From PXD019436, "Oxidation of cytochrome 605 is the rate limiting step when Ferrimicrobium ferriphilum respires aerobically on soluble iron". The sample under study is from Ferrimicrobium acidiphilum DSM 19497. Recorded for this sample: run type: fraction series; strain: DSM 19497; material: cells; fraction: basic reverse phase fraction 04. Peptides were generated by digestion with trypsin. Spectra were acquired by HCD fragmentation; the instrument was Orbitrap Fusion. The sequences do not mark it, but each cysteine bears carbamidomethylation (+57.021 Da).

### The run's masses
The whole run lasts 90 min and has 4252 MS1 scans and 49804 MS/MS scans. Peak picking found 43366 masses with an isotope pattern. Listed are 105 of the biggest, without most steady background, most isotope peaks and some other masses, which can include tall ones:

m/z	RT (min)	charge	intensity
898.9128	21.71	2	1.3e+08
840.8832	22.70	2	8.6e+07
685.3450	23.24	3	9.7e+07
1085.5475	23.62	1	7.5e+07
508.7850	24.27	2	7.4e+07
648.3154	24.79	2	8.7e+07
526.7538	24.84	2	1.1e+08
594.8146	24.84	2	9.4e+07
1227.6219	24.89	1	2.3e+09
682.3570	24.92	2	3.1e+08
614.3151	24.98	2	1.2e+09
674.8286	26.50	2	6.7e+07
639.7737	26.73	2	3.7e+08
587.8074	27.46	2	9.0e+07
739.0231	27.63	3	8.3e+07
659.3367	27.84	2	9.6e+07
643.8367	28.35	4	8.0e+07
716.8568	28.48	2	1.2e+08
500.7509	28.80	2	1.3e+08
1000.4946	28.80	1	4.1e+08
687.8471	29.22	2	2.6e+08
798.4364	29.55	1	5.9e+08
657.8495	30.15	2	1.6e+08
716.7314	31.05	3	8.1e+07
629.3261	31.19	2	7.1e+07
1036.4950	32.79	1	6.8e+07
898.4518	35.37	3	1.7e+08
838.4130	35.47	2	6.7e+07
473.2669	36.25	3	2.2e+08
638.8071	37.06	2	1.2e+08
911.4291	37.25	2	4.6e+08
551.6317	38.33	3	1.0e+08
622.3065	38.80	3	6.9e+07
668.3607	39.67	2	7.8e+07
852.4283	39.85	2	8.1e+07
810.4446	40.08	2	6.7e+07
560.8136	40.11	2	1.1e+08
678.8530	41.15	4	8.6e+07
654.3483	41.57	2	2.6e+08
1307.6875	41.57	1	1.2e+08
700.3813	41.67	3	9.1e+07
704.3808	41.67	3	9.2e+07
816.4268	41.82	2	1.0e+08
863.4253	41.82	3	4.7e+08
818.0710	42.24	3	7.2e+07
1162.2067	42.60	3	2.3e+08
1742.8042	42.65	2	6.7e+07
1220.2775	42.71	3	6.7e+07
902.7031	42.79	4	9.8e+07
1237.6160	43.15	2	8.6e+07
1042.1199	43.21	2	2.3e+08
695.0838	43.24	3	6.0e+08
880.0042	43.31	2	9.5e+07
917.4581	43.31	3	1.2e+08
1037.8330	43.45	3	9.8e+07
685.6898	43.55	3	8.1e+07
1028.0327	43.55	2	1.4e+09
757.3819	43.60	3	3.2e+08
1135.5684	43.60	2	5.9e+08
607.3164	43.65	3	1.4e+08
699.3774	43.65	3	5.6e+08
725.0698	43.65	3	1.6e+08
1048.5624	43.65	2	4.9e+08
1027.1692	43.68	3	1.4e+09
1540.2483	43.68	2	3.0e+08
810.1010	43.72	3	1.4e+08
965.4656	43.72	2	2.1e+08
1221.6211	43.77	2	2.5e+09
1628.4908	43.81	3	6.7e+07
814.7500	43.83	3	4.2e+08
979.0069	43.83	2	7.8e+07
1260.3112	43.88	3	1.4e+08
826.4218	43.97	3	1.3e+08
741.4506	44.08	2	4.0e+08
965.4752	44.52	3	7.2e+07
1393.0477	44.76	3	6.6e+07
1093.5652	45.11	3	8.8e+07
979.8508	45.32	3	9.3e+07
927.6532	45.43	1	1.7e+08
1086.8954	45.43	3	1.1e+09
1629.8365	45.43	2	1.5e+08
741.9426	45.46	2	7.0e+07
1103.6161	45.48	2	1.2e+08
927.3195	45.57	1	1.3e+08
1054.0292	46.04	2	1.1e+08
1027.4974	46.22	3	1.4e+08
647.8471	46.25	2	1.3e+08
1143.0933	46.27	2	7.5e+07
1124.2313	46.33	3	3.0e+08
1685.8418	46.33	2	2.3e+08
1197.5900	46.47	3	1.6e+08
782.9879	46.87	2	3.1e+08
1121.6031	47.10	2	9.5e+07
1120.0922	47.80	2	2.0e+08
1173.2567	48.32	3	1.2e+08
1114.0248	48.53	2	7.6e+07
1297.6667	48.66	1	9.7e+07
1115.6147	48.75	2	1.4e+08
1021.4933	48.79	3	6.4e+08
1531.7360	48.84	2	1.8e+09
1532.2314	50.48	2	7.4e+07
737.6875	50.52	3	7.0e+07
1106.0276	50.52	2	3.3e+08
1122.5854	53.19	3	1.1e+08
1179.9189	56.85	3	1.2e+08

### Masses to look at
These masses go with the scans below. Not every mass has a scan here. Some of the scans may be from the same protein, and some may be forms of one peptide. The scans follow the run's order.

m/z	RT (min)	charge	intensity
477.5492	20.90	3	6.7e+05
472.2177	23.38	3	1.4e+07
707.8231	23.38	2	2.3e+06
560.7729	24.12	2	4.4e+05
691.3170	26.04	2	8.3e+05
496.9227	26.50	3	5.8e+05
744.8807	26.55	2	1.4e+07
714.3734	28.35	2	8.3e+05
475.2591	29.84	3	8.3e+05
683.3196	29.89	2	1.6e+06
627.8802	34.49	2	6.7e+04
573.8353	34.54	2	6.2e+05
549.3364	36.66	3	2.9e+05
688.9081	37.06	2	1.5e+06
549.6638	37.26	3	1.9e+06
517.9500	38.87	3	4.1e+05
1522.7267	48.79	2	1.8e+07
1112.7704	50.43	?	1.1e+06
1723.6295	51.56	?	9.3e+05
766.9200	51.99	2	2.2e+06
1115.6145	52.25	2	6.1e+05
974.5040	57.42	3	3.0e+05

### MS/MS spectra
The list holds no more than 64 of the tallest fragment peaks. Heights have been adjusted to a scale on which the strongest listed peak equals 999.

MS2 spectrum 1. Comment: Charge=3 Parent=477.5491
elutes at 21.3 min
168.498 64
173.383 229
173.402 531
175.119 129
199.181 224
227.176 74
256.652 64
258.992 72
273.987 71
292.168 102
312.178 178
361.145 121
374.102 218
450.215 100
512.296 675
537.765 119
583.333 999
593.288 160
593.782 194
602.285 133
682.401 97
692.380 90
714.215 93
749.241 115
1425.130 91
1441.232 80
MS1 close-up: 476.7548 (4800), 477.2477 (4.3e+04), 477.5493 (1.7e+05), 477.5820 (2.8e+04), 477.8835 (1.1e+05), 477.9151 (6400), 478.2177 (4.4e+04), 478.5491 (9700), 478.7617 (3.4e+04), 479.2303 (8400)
Labelled peaks: [(175.119, "y1"), (256.652, "y4 2+"), (292.168, "y5 2+"), (312.178, "y2"), (374.102, "b3-H2O"), (512.296, "y4"), (583.333, "y5"), (593.782, "y10 2+"), (682.401, "y6"), (749.241, "b6")]
Peptide: EDM(ox)ENNVASLHR
Confidence: 99%
Source protein: ATP-dependent Clp protease adapter protein ClpS (clpS, A0A0D8FTN3)

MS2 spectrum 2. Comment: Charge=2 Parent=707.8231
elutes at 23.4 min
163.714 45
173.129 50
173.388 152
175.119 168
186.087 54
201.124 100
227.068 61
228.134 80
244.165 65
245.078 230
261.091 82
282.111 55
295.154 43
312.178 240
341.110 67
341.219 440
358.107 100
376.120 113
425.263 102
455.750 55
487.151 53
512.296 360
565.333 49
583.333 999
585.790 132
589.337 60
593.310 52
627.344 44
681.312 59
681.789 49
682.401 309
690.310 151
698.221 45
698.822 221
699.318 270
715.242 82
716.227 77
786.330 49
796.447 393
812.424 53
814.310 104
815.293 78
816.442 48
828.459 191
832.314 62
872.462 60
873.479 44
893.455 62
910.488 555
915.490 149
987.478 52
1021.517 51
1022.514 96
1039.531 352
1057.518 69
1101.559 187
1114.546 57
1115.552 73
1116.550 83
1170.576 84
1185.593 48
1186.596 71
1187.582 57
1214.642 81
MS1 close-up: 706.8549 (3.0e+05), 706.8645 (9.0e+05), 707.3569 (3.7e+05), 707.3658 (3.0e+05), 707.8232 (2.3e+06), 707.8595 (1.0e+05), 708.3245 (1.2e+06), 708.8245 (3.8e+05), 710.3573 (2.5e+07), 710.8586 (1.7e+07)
Relative to scan 1, this peptide measures about 15.99 Da lighter. Recurring here: that scan's y1, y2, y4, y5 and y6. Shifted by that mass, divided by the ion's charge: scan 1's y10 2+ to 585.790.
Labelled peaks: [(173.129, "int SL-CO"), (175.119, "y1"), (201.124, "int SL"), (227.068, "b2-H2O"), (245.078, "b2"), (261.091, "int ME"), (295.154, "y2-NH3"), (312.178, "y2"), (358.107, "b3-H2O"), (376.120, "b3"), (425.263, "y3"), (455.750, "y8 2+"), (487.151, "b4-H2O"), (512.296, "y4"), (583.333, "y5"), (585.790, "y10 2+"), (682.401, "y6"), (698.822, "precursor-H2O 2+"), (699.318, "precursor-NH3 2+"), (715.242, "b6-H2O"), (716.227, "b6-NH3"), (796.447, "y7"), (814.310, "b7-H2O"), (815.293, "b7-NH3"), (832.314, "b7"), (893.455, "y8-NH3"), (910.488, "y8"), (1021.517, "y9-H2O"), (1022.514, "y9-NH3"), (1039.531, "y9"), (1170.576, "y10")]
Peptide: EDMENNVASLHR
Confidence: 99%
Source protein: ATP-dependent Clp protease adapter protein ClpS (clpS, A0A0D8FTN3)

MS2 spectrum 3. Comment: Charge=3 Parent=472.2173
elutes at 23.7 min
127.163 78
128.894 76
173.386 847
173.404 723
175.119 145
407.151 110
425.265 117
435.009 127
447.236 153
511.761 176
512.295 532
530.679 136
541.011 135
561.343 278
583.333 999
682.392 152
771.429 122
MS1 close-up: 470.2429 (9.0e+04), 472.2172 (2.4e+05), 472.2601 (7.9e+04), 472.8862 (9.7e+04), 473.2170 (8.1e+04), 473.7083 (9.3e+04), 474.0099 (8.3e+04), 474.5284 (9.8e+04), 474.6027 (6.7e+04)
Same neutral mass as scan 2, at another charge and at about the same time. The peaks in common include that scan's y1, y3, y4, y5 and y6.
Labelled peaks: [(175.119, "y1"), (425.265, "y3"), (447.236, "y8-NH3 2+"), (511.761, "y9-NH3 2+"), (512.295, "y4"), (583.333, "y5"), (682.392, "y6")]
Peptide: EDMENNVASLHR
Confidence: 90%
Source protein: ATP-dependent Clp protease adapter protein ClpS (clpS, A0A0D8FTN3)

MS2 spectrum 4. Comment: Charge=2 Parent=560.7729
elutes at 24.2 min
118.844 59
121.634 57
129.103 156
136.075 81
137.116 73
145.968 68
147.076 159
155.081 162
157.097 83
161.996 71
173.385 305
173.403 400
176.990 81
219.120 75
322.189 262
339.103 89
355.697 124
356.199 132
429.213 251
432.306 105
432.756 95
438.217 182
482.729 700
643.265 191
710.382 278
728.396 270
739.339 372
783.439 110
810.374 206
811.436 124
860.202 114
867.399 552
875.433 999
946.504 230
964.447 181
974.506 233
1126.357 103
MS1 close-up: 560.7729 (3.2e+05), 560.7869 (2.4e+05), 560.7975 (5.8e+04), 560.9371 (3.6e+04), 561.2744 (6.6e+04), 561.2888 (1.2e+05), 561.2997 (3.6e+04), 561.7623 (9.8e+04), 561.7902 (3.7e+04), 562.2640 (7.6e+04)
Labelled peaks: [(129.103, "a2"), (157.097, "b2"), (322.189, "y2"), (482.729, "y10 2+"), (739.339, "y7"), (810.374, "y8"), (867.399, "y9"), (964.447, "y10")]
Peptide: GVPGAGASSDFR
Confidence: 90%
Source protein: FtsX-like permease family protein (FEAC_14960, A0A0D8FUV1)

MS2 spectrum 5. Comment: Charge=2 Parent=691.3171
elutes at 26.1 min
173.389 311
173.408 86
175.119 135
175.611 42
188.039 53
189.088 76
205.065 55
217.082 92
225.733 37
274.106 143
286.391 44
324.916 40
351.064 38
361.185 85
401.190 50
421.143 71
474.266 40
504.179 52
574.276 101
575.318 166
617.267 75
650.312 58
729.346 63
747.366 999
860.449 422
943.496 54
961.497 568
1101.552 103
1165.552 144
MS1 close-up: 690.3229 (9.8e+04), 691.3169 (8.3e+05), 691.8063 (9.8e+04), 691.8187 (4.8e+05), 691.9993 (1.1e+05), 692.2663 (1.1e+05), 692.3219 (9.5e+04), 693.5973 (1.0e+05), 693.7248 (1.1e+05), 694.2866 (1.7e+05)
Labelled peaks: [(175.119, "y1"), (189.088, "a2"), (205.065, "int GM(ox)"), (217.082, "b2"), (274.106, "b3"), (361.185, "y3"), (421.143, "b4"), (474.266, "y4"), (504.179, "b5-H2O"), (574.276, "y11-H2O 2+"), (575.318, "y5"), (617.267, "b6-H2O"), (729.346, "y7-H2O"), (747.366, "y7"), (860.449, "y8"), (943.496, "y9-H2O"), (961.497, "y9"), (1101.552, "y11-CH4SO"), (1165.552, "y11")]
Peptide: SEGM(ox)TLGDTIADR
Confidence: 99%
Source protein: RNA polymerase sigma-D factor (sigD, A0A0D8FVY2)

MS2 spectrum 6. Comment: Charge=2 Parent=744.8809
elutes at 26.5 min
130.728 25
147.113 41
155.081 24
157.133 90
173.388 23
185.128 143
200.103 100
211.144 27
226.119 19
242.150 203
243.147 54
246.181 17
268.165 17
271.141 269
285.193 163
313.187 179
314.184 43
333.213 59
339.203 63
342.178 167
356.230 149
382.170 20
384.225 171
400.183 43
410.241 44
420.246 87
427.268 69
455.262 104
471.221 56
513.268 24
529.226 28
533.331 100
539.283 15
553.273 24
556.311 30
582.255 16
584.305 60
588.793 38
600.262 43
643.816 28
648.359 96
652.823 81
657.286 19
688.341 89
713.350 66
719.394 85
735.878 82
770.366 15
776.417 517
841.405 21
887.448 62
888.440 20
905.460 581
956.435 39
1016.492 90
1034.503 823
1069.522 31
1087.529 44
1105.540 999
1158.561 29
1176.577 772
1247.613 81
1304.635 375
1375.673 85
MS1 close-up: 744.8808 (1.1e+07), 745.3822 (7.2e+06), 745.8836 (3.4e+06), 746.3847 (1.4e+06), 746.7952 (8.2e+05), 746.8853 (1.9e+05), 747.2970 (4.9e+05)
Labelled peaks: [(147.113, "y1"), (157.133, "a2"), (185.128, "b2"), (200.103, "int AGA"), (242.150, "b3"), (246.181, "y2"), (271.141, "int AGAA"), (285.193, "a4"), (313.187, "b4"), (333.213, "y3"), (356.230, "a5"), (384.225, "b5"), (420.246, "y4"), (427.268, "a6"), (455.262, "b6"), (533.331, "y5"), (553.273, "y11 2+"), (556.311, "a7"), (584.305, "b7"), (588.793, "y12 2+"), (643.816, "y14-H2O 2+"), (648.359, "y6"), (652.823, "y14 2+"), (688.341, "y15 2+"), (713.350, "b8"), (719.394, "y7"), (735.878, "precursor-H2O 2+"), (770.366, "b9"), (776.417, "y8"), (841.405, "b10"), (887.448, "y9-H2O"), (888.440, "y9-NH3"), (905.460, "y9"), (956.435, "b11"), (1016.492, "y10-H2O"), (1034.503, "y10"), (1069.522, "b12"), (1087.529, "y11-H2O"), (1105.540, "y11"), (1158.561, "y12-H2O"), (1176.577, "y12"), (1247.613, "y13"), (1304.635, "y14"), (1375.673, "y15")]
Peptide: IAGAAAEEGADLSSVK
Confidence: 99%
Source protein: PTS-dependent dihydroxyacetone kinase, dihydroxyacetone-binding subunit DhaK (dhaK, A0A0D8FPZ4)

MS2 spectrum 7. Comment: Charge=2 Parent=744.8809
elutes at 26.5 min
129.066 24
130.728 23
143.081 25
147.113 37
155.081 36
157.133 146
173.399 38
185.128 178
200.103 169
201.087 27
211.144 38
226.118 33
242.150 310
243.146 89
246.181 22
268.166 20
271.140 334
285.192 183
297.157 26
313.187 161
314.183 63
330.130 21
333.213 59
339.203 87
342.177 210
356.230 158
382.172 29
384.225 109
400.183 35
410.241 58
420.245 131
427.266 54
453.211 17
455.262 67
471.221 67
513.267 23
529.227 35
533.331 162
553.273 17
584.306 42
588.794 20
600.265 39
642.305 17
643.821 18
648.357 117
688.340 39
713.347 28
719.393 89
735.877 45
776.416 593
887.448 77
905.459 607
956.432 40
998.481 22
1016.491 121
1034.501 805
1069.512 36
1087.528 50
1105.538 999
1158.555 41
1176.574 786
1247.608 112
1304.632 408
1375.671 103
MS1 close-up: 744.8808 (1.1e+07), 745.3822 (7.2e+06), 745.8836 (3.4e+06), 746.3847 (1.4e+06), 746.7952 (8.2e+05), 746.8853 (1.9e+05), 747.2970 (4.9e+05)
Same precursor as scan 6 and at about the same time. Recurring here: scan 6's y11, y11 2+, y12, y12 2+, y13, y14, y15 and y15 2+.
Labelled peaks: [(129.066, "int AG"), (143.081, "int AA"), (147.113, "y1"), (157.133, "a2"), (185.128, "b2"), (200.103, "int AGA"), (201.087, "int AE"), (242.150, "b3"), (246.181, "y2"), (271.140, "int AGAA"), (285.192, "a4"), (313.187, "b4"), (330.130, "int AEE"), (333.213, "y3"), (356.230, "a5"), (384.225, "b5"), (420.245, "y4"), (427.266, "a6"), (455.262, "b6"), (533.331, "y5"), (553.273, "y11 2+"), (584.306, "b7"), (588.794, "y12 2+"), (643.821, "y14-H2O 2+"), (648.357, "y6"), (688.340, "y15 2+"), (713.347, "b8"), (719.393, "y7"), (735.877, "precursor-H2O 2+"), (776.416, "y8"), (887.448, "y9-H2O"), (905.459, "y9"), (956.432, "b11"), (1016.491, "y10-H2O"), (1034.501, "y10"), (1069.512, "b12"), (1087.528, "y11-H2O"), (1105.538, "y11"), (1158.555, "y12-H2O"), (1176.574, "y12"), (1247.608, "y13"), (1304.632, "y14"), (1375.671, "y15")]
Peptide: IAGAAAEEGADLSSVK
Confidence: 99%
Source protein: PTS-dependent dihydroxyacetone kinase, dihydroxyacetone-binding subunit DhaK (dhaK, A0A0D8FPZ4)

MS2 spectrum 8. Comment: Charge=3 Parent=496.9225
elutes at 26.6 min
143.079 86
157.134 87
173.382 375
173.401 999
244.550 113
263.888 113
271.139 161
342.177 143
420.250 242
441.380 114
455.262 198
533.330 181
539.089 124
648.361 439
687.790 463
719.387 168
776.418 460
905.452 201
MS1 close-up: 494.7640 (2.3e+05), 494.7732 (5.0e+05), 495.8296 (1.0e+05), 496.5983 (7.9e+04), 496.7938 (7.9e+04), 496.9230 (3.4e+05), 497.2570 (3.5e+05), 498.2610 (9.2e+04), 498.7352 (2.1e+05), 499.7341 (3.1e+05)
The same neutral mass as scan 6, at another charge and at about the same time. Shared peaks include scan 6's b6, y4, y5, y6, y7, y8 and y9.
Labelled peaks: [(157.134, "a2"), (271.139, "int AGAA"), (420.250, "y4"), (455.262, "b6"), (533.330, "y5"), (648.361, "y6"), (719.387, "y7"), (776.418, "y8"), (905.452, "y9")]
Peptide: IAGAAAEEGADLSSVK
Confidence: 90%
Source protein: PTS-dependent dihydroxyacetone kinase, dihydroxyacetone-binding subunit DhaK (dhaK, A0A0D8FPZ4)

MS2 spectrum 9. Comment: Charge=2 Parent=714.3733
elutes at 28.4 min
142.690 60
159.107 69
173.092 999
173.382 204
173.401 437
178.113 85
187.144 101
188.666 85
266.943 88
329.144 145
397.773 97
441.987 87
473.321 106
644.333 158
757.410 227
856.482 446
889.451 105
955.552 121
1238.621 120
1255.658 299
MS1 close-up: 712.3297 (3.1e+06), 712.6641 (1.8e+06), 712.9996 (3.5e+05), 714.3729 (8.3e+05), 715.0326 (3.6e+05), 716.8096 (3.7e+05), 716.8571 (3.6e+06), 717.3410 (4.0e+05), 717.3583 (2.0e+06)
Labelled peaks: [(173.092, "y2"), (644.333, "b6"), (757.410, "b7"), (856.482, "b8"), (955.552, "b9"), (1238.621, "b12-NH3"), (1255.658, "b12")]
Peptide: SLDKEAIVVNDAPG
Confidence: 90%
Source protein: 3-hydroxybutyryl-CoA dehydrogenase (fadB23, A0A0D8FX34)

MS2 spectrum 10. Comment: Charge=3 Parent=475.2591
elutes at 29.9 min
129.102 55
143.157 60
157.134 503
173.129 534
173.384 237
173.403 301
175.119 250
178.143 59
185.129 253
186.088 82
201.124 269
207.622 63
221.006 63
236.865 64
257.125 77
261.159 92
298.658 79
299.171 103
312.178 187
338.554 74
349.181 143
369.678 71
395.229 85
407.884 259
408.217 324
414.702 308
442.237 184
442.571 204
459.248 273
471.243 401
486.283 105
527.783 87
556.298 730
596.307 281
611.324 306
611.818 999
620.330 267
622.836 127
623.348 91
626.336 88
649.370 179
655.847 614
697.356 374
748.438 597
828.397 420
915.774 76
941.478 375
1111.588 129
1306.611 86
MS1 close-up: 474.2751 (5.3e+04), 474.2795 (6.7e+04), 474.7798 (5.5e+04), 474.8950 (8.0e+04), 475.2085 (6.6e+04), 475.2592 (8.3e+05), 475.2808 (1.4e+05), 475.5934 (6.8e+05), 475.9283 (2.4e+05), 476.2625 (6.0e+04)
Labelled peaks: [(157.134, "a2"), (175.119, "y1"), (185.129, "b2"), (186.088, "int QG"), (257.125, "int AQG"), (298.658, "y4 2+"), (299.171, "int QGL"), (312.178, "y2"), (349.181, "y5 2+"), (414.702, "y6 2+"), (459.248, "y3"), (471.243, "y7 2+"), (527.783, "y8 2+"), (556.298, "y9 2+"), (596.307, "y4"), (611.324, "y10-H2O 2+"), (611.818, "y10-NH3 2+"), (620.330, "y10 2+"), (655.847, "y11 2+"), (697.356, "y5"), (828.397, "y6"), (941.478, "y7"), (1111.588, "y9")]
Peptide: LAQGLLMTHFHR
Confidence: 99%
Source protein: Cobalt-precorrin-5B C(1)-methyltransferase (cbiD, A0A0D8FYE3)

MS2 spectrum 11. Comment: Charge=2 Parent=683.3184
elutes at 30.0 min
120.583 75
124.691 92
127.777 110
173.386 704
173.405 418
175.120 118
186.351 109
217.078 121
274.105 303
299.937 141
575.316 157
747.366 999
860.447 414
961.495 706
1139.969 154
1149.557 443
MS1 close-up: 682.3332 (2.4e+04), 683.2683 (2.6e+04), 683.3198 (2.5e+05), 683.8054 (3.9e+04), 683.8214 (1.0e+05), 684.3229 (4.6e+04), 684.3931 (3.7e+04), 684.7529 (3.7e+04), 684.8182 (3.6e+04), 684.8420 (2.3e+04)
Compared with scan 5, this peptide measures about 16.00 Da lighter. Shared peaks include that scan's b2, b3, y1, y5, y7, y8 and y9. Shifted by that mass: scan 5's y11 to 1149.557.
Labelled peaks: [(175.120, "y1"), (217.078, "b2"), (274.105, "b3"), (575.316, "y5"), (747.366, "y7"), (860.447, "y8"), (961.495, "y9"), (1149.557, "y11")]
Peptide: SEGMTLGDTIADR
Confidence: 99%
Source protein: RNA polymerase sigma-D factor (sigD, A0A0D8FVY2)

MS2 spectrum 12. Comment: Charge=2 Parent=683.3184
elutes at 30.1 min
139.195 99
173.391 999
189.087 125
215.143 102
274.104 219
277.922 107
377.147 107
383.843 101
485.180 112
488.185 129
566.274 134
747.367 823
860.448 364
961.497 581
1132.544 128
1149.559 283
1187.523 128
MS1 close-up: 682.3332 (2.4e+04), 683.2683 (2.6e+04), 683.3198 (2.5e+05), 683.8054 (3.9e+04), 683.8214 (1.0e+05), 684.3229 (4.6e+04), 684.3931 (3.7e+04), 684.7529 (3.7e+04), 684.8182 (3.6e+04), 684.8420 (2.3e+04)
The same precursor as scan 11 and at about the same time. Recurring here: that scan's b3, y7, y8, y9 and y11.
Labelled peaks: [(189.087, "a2"), (274.104, "b3"), (488.185, "b5-H2O"), (566.274, "y11-H2O 2+"), (747.367, "y7"), (860.448, "y8"), (961.497, "y9"), (1149.559, "y11")]
Peptide: SEGMTLGDTIADR
Confidence: 90%
Source protein: RNA polymerase sigma-D factor (sigD, A0A0D8FVY2)

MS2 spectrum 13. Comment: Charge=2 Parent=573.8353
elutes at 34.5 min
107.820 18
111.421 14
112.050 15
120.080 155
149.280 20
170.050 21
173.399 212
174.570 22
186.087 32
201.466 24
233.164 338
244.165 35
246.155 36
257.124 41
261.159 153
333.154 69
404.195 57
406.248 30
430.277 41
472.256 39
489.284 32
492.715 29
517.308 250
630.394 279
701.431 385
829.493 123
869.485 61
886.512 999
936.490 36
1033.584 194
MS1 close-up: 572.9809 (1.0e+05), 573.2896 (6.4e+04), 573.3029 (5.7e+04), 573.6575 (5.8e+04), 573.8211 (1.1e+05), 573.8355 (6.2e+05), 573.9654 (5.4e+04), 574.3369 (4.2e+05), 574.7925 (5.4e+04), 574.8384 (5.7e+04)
Labelled peaks: [(120.080, "imm(F)"), (186.087, "int GQ"), (233.164, "a2"), (246.155, "y2"), (257.124, "int GQA"), (261.159, "b2"), (333.154, "int FGQ"), (404.195, "int FGQA"), (406.248, "y8-H2O 2+"), (430.277, "y4"), (517.308, "y5"), (630.394, "y6"), (701.431, "y7"), (829.493, "y8"), (869.485, "y9-NH3"), (886.512, "y9"), (1033.584, "y10")]
Peptide: IFGQAISAIAR
Confidence: 99%
Source protein: ATP synthase subunit c (atpE, A0A0D8FYN3)

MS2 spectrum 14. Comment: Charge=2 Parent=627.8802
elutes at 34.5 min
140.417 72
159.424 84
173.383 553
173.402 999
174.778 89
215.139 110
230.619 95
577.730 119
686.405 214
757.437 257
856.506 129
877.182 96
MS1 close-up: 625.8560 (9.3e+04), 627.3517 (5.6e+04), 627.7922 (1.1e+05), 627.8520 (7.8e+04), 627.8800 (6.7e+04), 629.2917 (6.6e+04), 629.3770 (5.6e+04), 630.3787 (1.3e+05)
Labelled peaks: [(215.139, "b2"), (686.405, "y6"), (757.437, "y7"), (856.506, "y8")]
Peptide: TIIAVAANVNLR
Confidence: 90%
Source protein: ATP synthase subunit c (atpE, A0A0D8FYN3)

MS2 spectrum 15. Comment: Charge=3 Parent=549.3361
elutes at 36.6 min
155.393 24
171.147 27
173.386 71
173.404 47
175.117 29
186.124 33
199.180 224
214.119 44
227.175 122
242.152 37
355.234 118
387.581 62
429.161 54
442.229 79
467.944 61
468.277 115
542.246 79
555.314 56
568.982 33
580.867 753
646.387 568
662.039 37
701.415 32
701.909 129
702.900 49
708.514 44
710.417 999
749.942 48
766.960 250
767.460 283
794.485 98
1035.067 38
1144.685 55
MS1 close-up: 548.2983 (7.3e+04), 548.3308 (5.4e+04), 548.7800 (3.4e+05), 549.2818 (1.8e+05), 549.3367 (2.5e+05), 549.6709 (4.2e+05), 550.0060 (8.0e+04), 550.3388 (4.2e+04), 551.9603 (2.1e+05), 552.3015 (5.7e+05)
Labelled peaks: [(175.117, "y1"), (186.124, "int VN-CO"), (199.180, "a2"), (214.119, "int VN"), (227.175, "b2"), (242.152, "int LQ"), (355.234, "b3"), (580.867, "y10 2+"), (646.387, "y11 2+"), (701.909, "y12-NH3 2+"), (710.417, "y12 2+"), (766.960, "y13 2+"), (767.460, "y13 2+ isotope"), (794.485, "y7")]
Peptide: ILQMPLRPPVVNIR
Confidence: 90%
Source protein: FtsX-like permease family protein (FEAC_14960, A0A0D8FUV1)

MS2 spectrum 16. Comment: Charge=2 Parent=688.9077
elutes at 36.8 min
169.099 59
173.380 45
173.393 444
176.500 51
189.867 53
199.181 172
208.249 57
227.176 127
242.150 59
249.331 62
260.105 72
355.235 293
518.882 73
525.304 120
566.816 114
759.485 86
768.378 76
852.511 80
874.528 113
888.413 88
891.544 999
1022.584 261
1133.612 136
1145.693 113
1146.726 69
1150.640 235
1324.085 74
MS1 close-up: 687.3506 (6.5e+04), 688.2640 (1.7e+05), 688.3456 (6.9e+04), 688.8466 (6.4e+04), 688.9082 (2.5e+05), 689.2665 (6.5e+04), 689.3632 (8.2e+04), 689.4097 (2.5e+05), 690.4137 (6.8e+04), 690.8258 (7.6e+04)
Against scan 15, this peptide measures about 269.19 Da lighter. Recurring here: scan 15's b2 and b3. Shifted by that mass: scan 15's y7 to 525.304 (y5 here).
Labelled peaks: [(199.181, "a2"), (227.176, "b2"), (242.150, "int LQ"), (260.105, "int QM"), (355.235, "b3"), (525.304, "y5"), (852.511, "b7"), (891.544, "y8"), (1022.584, "y9"), (1133.612, "y10-NH3"), (1145.693, "b10"), (1150.640, "y10")]
Peptide: ILQMPLRPPVVN
Confidence: 90%
Source protein: FtsX-like permease family protein (FEAC_14960, A0A0D8FUV1)

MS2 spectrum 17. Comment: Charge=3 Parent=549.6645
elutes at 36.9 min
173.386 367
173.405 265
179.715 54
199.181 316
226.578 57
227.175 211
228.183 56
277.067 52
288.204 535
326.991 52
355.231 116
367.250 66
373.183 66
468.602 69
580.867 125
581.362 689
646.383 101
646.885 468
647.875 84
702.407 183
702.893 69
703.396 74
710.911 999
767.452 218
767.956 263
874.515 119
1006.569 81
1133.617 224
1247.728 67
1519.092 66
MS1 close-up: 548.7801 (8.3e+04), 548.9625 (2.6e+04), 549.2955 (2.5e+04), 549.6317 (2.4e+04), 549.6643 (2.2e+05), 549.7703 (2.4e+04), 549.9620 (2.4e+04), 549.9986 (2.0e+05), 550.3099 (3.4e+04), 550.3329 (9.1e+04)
Relative to scan 15, the neutral mass is about 0.99 Da heavier. Shared peaks include that scan's b2 and b3. Shifted by that mass, divided by the ion's charge: scan 15's y10 2+ to 581.362, y11 2+ to 646.885, y12 2+ to 710.911, y13 2+ to 767.452.
Labelled peaks: [(199.181, "a2"), (227.175, "b2"), (288.204, "y2"), (355.231, "b3"), (581.362, "y10 2+"), (646.885, "y11 2+"), (702.407, "y12-NH3 2+"), (710.911, "y12 2+"), (767.452, "y13 2+"), (767.956, "y13 2+ isotope")]
Peptide: ILQMPLRPPVVN(deam)IR
Confidence: 90%
Source protein: FtsX-like permease family protein (FEAC_14960, A0A0D8FUV1)

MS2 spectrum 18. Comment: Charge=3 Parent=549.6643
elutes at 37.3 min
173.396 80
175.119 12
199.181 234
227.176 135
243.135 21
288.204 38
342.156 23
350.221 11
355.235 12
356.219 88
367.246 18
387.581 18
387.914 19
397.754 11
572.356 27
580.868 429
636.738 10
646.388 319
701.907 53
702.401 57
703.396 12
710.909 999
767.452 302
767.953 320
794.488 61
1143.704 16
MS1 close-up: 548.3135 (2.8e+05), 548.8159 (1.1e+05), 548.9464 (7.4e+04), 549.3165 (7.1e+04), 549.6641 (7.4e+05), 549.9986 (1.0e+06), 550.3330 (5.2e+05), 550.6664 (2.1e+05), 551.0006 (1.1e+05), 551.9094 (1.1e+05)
Same precursor as scan 17 and at about the same time. A modification may sit on another residue here, which would move the fragments between the two sites. The peaks in common include that scan's b2, y2, y12 2+ and y13 2+.
Labelled peaks: [(175.119, "y1"), (199.181, "a2"), (227.176, "b2"), (243.135, "int LQ(deam)"), (288.204, "y2"), (356.219, "b3"), (367.246, "int PLR"), (572.356, "y10-NH3 2+"), (580.868, "y10 2+"), (646.388, "y11 2+"), (702.401, "y12-NH3 2+"), (710.909, "y12 2+"), (767.452, "y13 2+"), (767.953, "y13 2+ isotope"), (794.488, "y7"), (1143.704, "y10-NH3")]
Peptide: ILQ(deam)MPLRPPVVNIR
Confidence: 99%
Source protein: FtsX-like permease family protein (FEAC_14960, A0A0D8FUV1)

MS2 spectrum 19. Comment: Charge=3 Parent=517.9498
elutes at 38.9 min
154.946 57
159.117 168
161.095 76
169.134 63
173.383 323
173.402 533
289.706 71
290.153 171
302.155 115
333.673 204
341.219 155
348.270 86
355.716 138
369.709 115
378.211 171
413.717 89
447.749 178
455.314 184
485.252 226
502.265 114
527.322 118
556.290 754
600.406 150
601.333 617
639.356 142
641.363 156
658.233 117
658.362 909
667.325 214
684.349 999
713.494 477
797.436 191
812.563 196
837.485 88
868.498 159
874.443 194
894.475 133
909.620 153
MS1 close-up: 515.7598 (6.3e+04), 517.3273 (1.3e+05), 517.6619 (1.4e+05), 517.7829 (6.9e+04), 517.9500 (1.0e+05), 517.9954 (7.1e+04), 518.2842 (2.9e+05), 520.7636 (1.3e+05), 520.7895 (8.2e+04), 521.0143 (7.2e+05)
Labelled peaks: [(378.211, "b7 2+"), (447.749, "y7 2+"), (485.252, "y3"), (527.322, "b5"), (556.290, "y4"), (658.362, "b6"), (667.325, "y5-NH3"), (684.349, "y5"), (797.436, "y6"), (868.498, "b8")]
Peptide: GVKLEMPLQAYFR
Confidence: 99%
Source protein: FeS cluster assembly protein SufB (sufB, A0A0D8FY05)

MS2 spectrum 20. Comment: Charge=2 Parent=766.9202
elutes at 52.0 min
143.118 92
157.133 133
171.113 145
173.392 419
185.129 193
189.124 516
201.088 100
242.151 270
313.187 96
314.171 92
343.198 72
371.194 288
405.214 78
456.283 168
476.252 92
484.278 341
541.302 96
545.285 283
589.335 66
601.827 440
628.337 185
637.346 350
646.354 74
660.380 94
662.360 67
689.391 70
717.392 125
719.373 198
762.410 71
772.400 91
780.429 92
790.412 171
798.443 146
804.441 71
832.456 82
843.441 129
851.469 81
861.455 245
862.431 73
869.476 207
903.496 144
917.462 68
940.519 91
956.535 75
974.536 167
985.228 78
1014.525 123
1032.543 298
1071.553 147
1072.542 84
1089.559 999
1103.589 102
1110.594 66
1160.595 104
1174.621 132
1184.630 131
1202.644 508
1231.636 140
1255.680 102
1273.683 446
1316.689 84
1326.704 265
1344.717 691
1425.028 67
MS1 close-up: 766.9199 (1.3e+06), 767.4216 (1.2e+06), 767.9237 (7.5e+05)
Labelled peaks: [(143.118, "a2"), (157.133, "int LA-CO"), (171.113, "b2"), (185.129, "int LA"), (189.124, "y2"), (201.088, "int AE"), (242.151, "b3"), (313.187, "y4-H2O"), (314.171, "int LAE"), (343.198, "a4"), (371.194, "b4"), (405.214, "int GLAY"), (456.283, "a5"), (484.278, "b5"), (541.302, "b6"), (628.337, "b7"), (780.429, "b9-H2O"), (798.443, "b9"), (851.469, "b10-H2O"), (869.476, "b10"), (974.536, "y11-H2O"), (1014.525, "b11-H2O"), (1032.543, "b11"), (1071.553, "b12-H2O"), (1089.559, "b12"), (1184.630, "b13-H2O"), (1202.644, "b13"), (1255.680, "b14-H2O"), (1273.683, "b14"), (1326.704, "b15-H2O"), (1344.717, "b15")]
Peptide: GLAELGSGLAYGLAALG
Confidence: 99%
Source protein: ATP synthase subunit c (atpE, A0A0D8FYN3)

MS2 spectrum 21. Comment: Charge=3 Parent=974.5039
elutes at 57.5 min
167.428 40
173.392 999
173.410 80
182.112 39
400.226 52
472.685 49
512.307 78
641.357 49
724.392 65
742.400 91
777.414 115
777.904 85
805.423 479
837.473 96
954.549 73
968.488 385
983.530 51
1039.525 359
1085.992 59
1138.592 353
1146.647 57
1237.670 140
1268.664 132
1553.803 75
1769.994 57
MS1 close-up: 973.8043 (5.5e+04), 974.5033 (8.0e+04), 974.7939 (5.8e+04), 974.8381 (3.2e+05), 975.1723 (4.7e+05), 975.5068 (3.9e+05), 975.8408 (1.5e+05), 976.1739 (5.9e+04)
Labelled peaks: [(512.307, "b5"), (641.357, "b6"), (724.392, "b7-H2O"), (742.400, "b7"), (805.423, "y6"), (837.473, "b8-H2O"), (954.549, "b9"), (968.488, "y7"), (1039.525, "y8"), (1138.592, "y9"), (1237.670, "y10"), (1268.664, "b12"), (1553.803, "b15")]
Peptide: IIDAVETIVDQALDGMVVAYPEYLQR
Confidence: 90%
Source protein: PTS-dependent dihydroxyacetone kinase, dihydroxyacetone-binding subunit DhaK (dhaK, A0A0D8FPZ4)

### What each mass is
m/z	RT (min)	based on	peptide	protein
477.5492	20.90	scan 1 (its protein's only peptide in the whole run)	EDM(ox)ENNVASLHR	clpS (rests on one peptide)
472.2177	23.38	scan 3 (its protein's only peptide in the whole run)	EDMENNVASLHR	clpS (rests on one peptide)
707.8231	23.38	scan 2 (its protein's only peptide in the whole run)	EDMENNVASLHR	clpS (rests on one peptide)
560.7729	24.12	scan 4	GVPGAGASSDFR	FtsX-like permease family protein (A0A0D8FUV1)
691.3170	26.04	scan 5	SEGM(ox)TLGDTIADR	sigD
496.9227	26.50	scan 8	IAGAAAEEGADLSSVK	dhaK
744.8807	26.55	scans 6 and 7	IAGAAAEEGADLSSVK	dhaK
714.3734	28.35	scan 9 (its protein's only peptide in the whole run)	SLDKEAIVVNDAPG	fadB23 (rests on one peptide)
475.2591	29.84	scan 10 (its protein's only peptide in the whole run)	LAQGLLMTHFHR	cbiD (rests on one peptide)
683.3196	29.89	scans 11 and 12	SEGMTLGDTIADR	sigD
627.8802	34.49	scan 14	TIIAVAANVNLR	atpE
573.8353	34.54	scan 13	IFGQAISAIAR	atpE
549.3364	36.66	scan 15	ILQMPLRPPVVNIR	FtsX-like permease family protein (A0A0D8FUV1)
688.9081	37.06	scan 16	ILQMPLRPPVVN	FtsX-like permease family protein (A0A0D8FUV1)
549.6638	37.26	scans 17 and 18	ILQ(deam)MPLRPPVVNIR	FtsX-like permease family protein (A0A0D8FUV1)
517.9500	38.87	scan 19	GVKLEMPLQAYFR	sufB
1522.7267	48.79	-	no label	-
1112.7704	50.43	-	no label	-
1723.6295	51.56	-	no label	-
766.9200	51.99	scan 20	GLAELGSGLAYGLAALG	atpE
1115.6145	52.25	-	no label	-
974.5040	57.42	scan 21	IIDAVETIVDQALDGMVVAYPEYLQR	dhaK

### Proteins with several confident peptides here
- Scans 4, 15, 16, 17 and 18: 3 peptides of FtsX-like permease family protein (FEAC_14960, A0A0D8FUV1). These scans cover residues 172-183 and 249-262 of its 1043 residues.
- Scans 6, 7, 8 and 21: 2 peptides of PTS-dependent dihydroxyacetone kinase, dihydroxyacetone-binding subunit DhaK (dhaK, A0A0D8FPZ4). These scans cover residues 4-29 and 160-175 of its 334 residues.
- Scans 13, 14 and 20: 3 peptides of ATP synthase subunit c (atpE, A0A0D8FYN3). These scans cover residues 7-18, 20-36 and 44-54 of its 91 residues.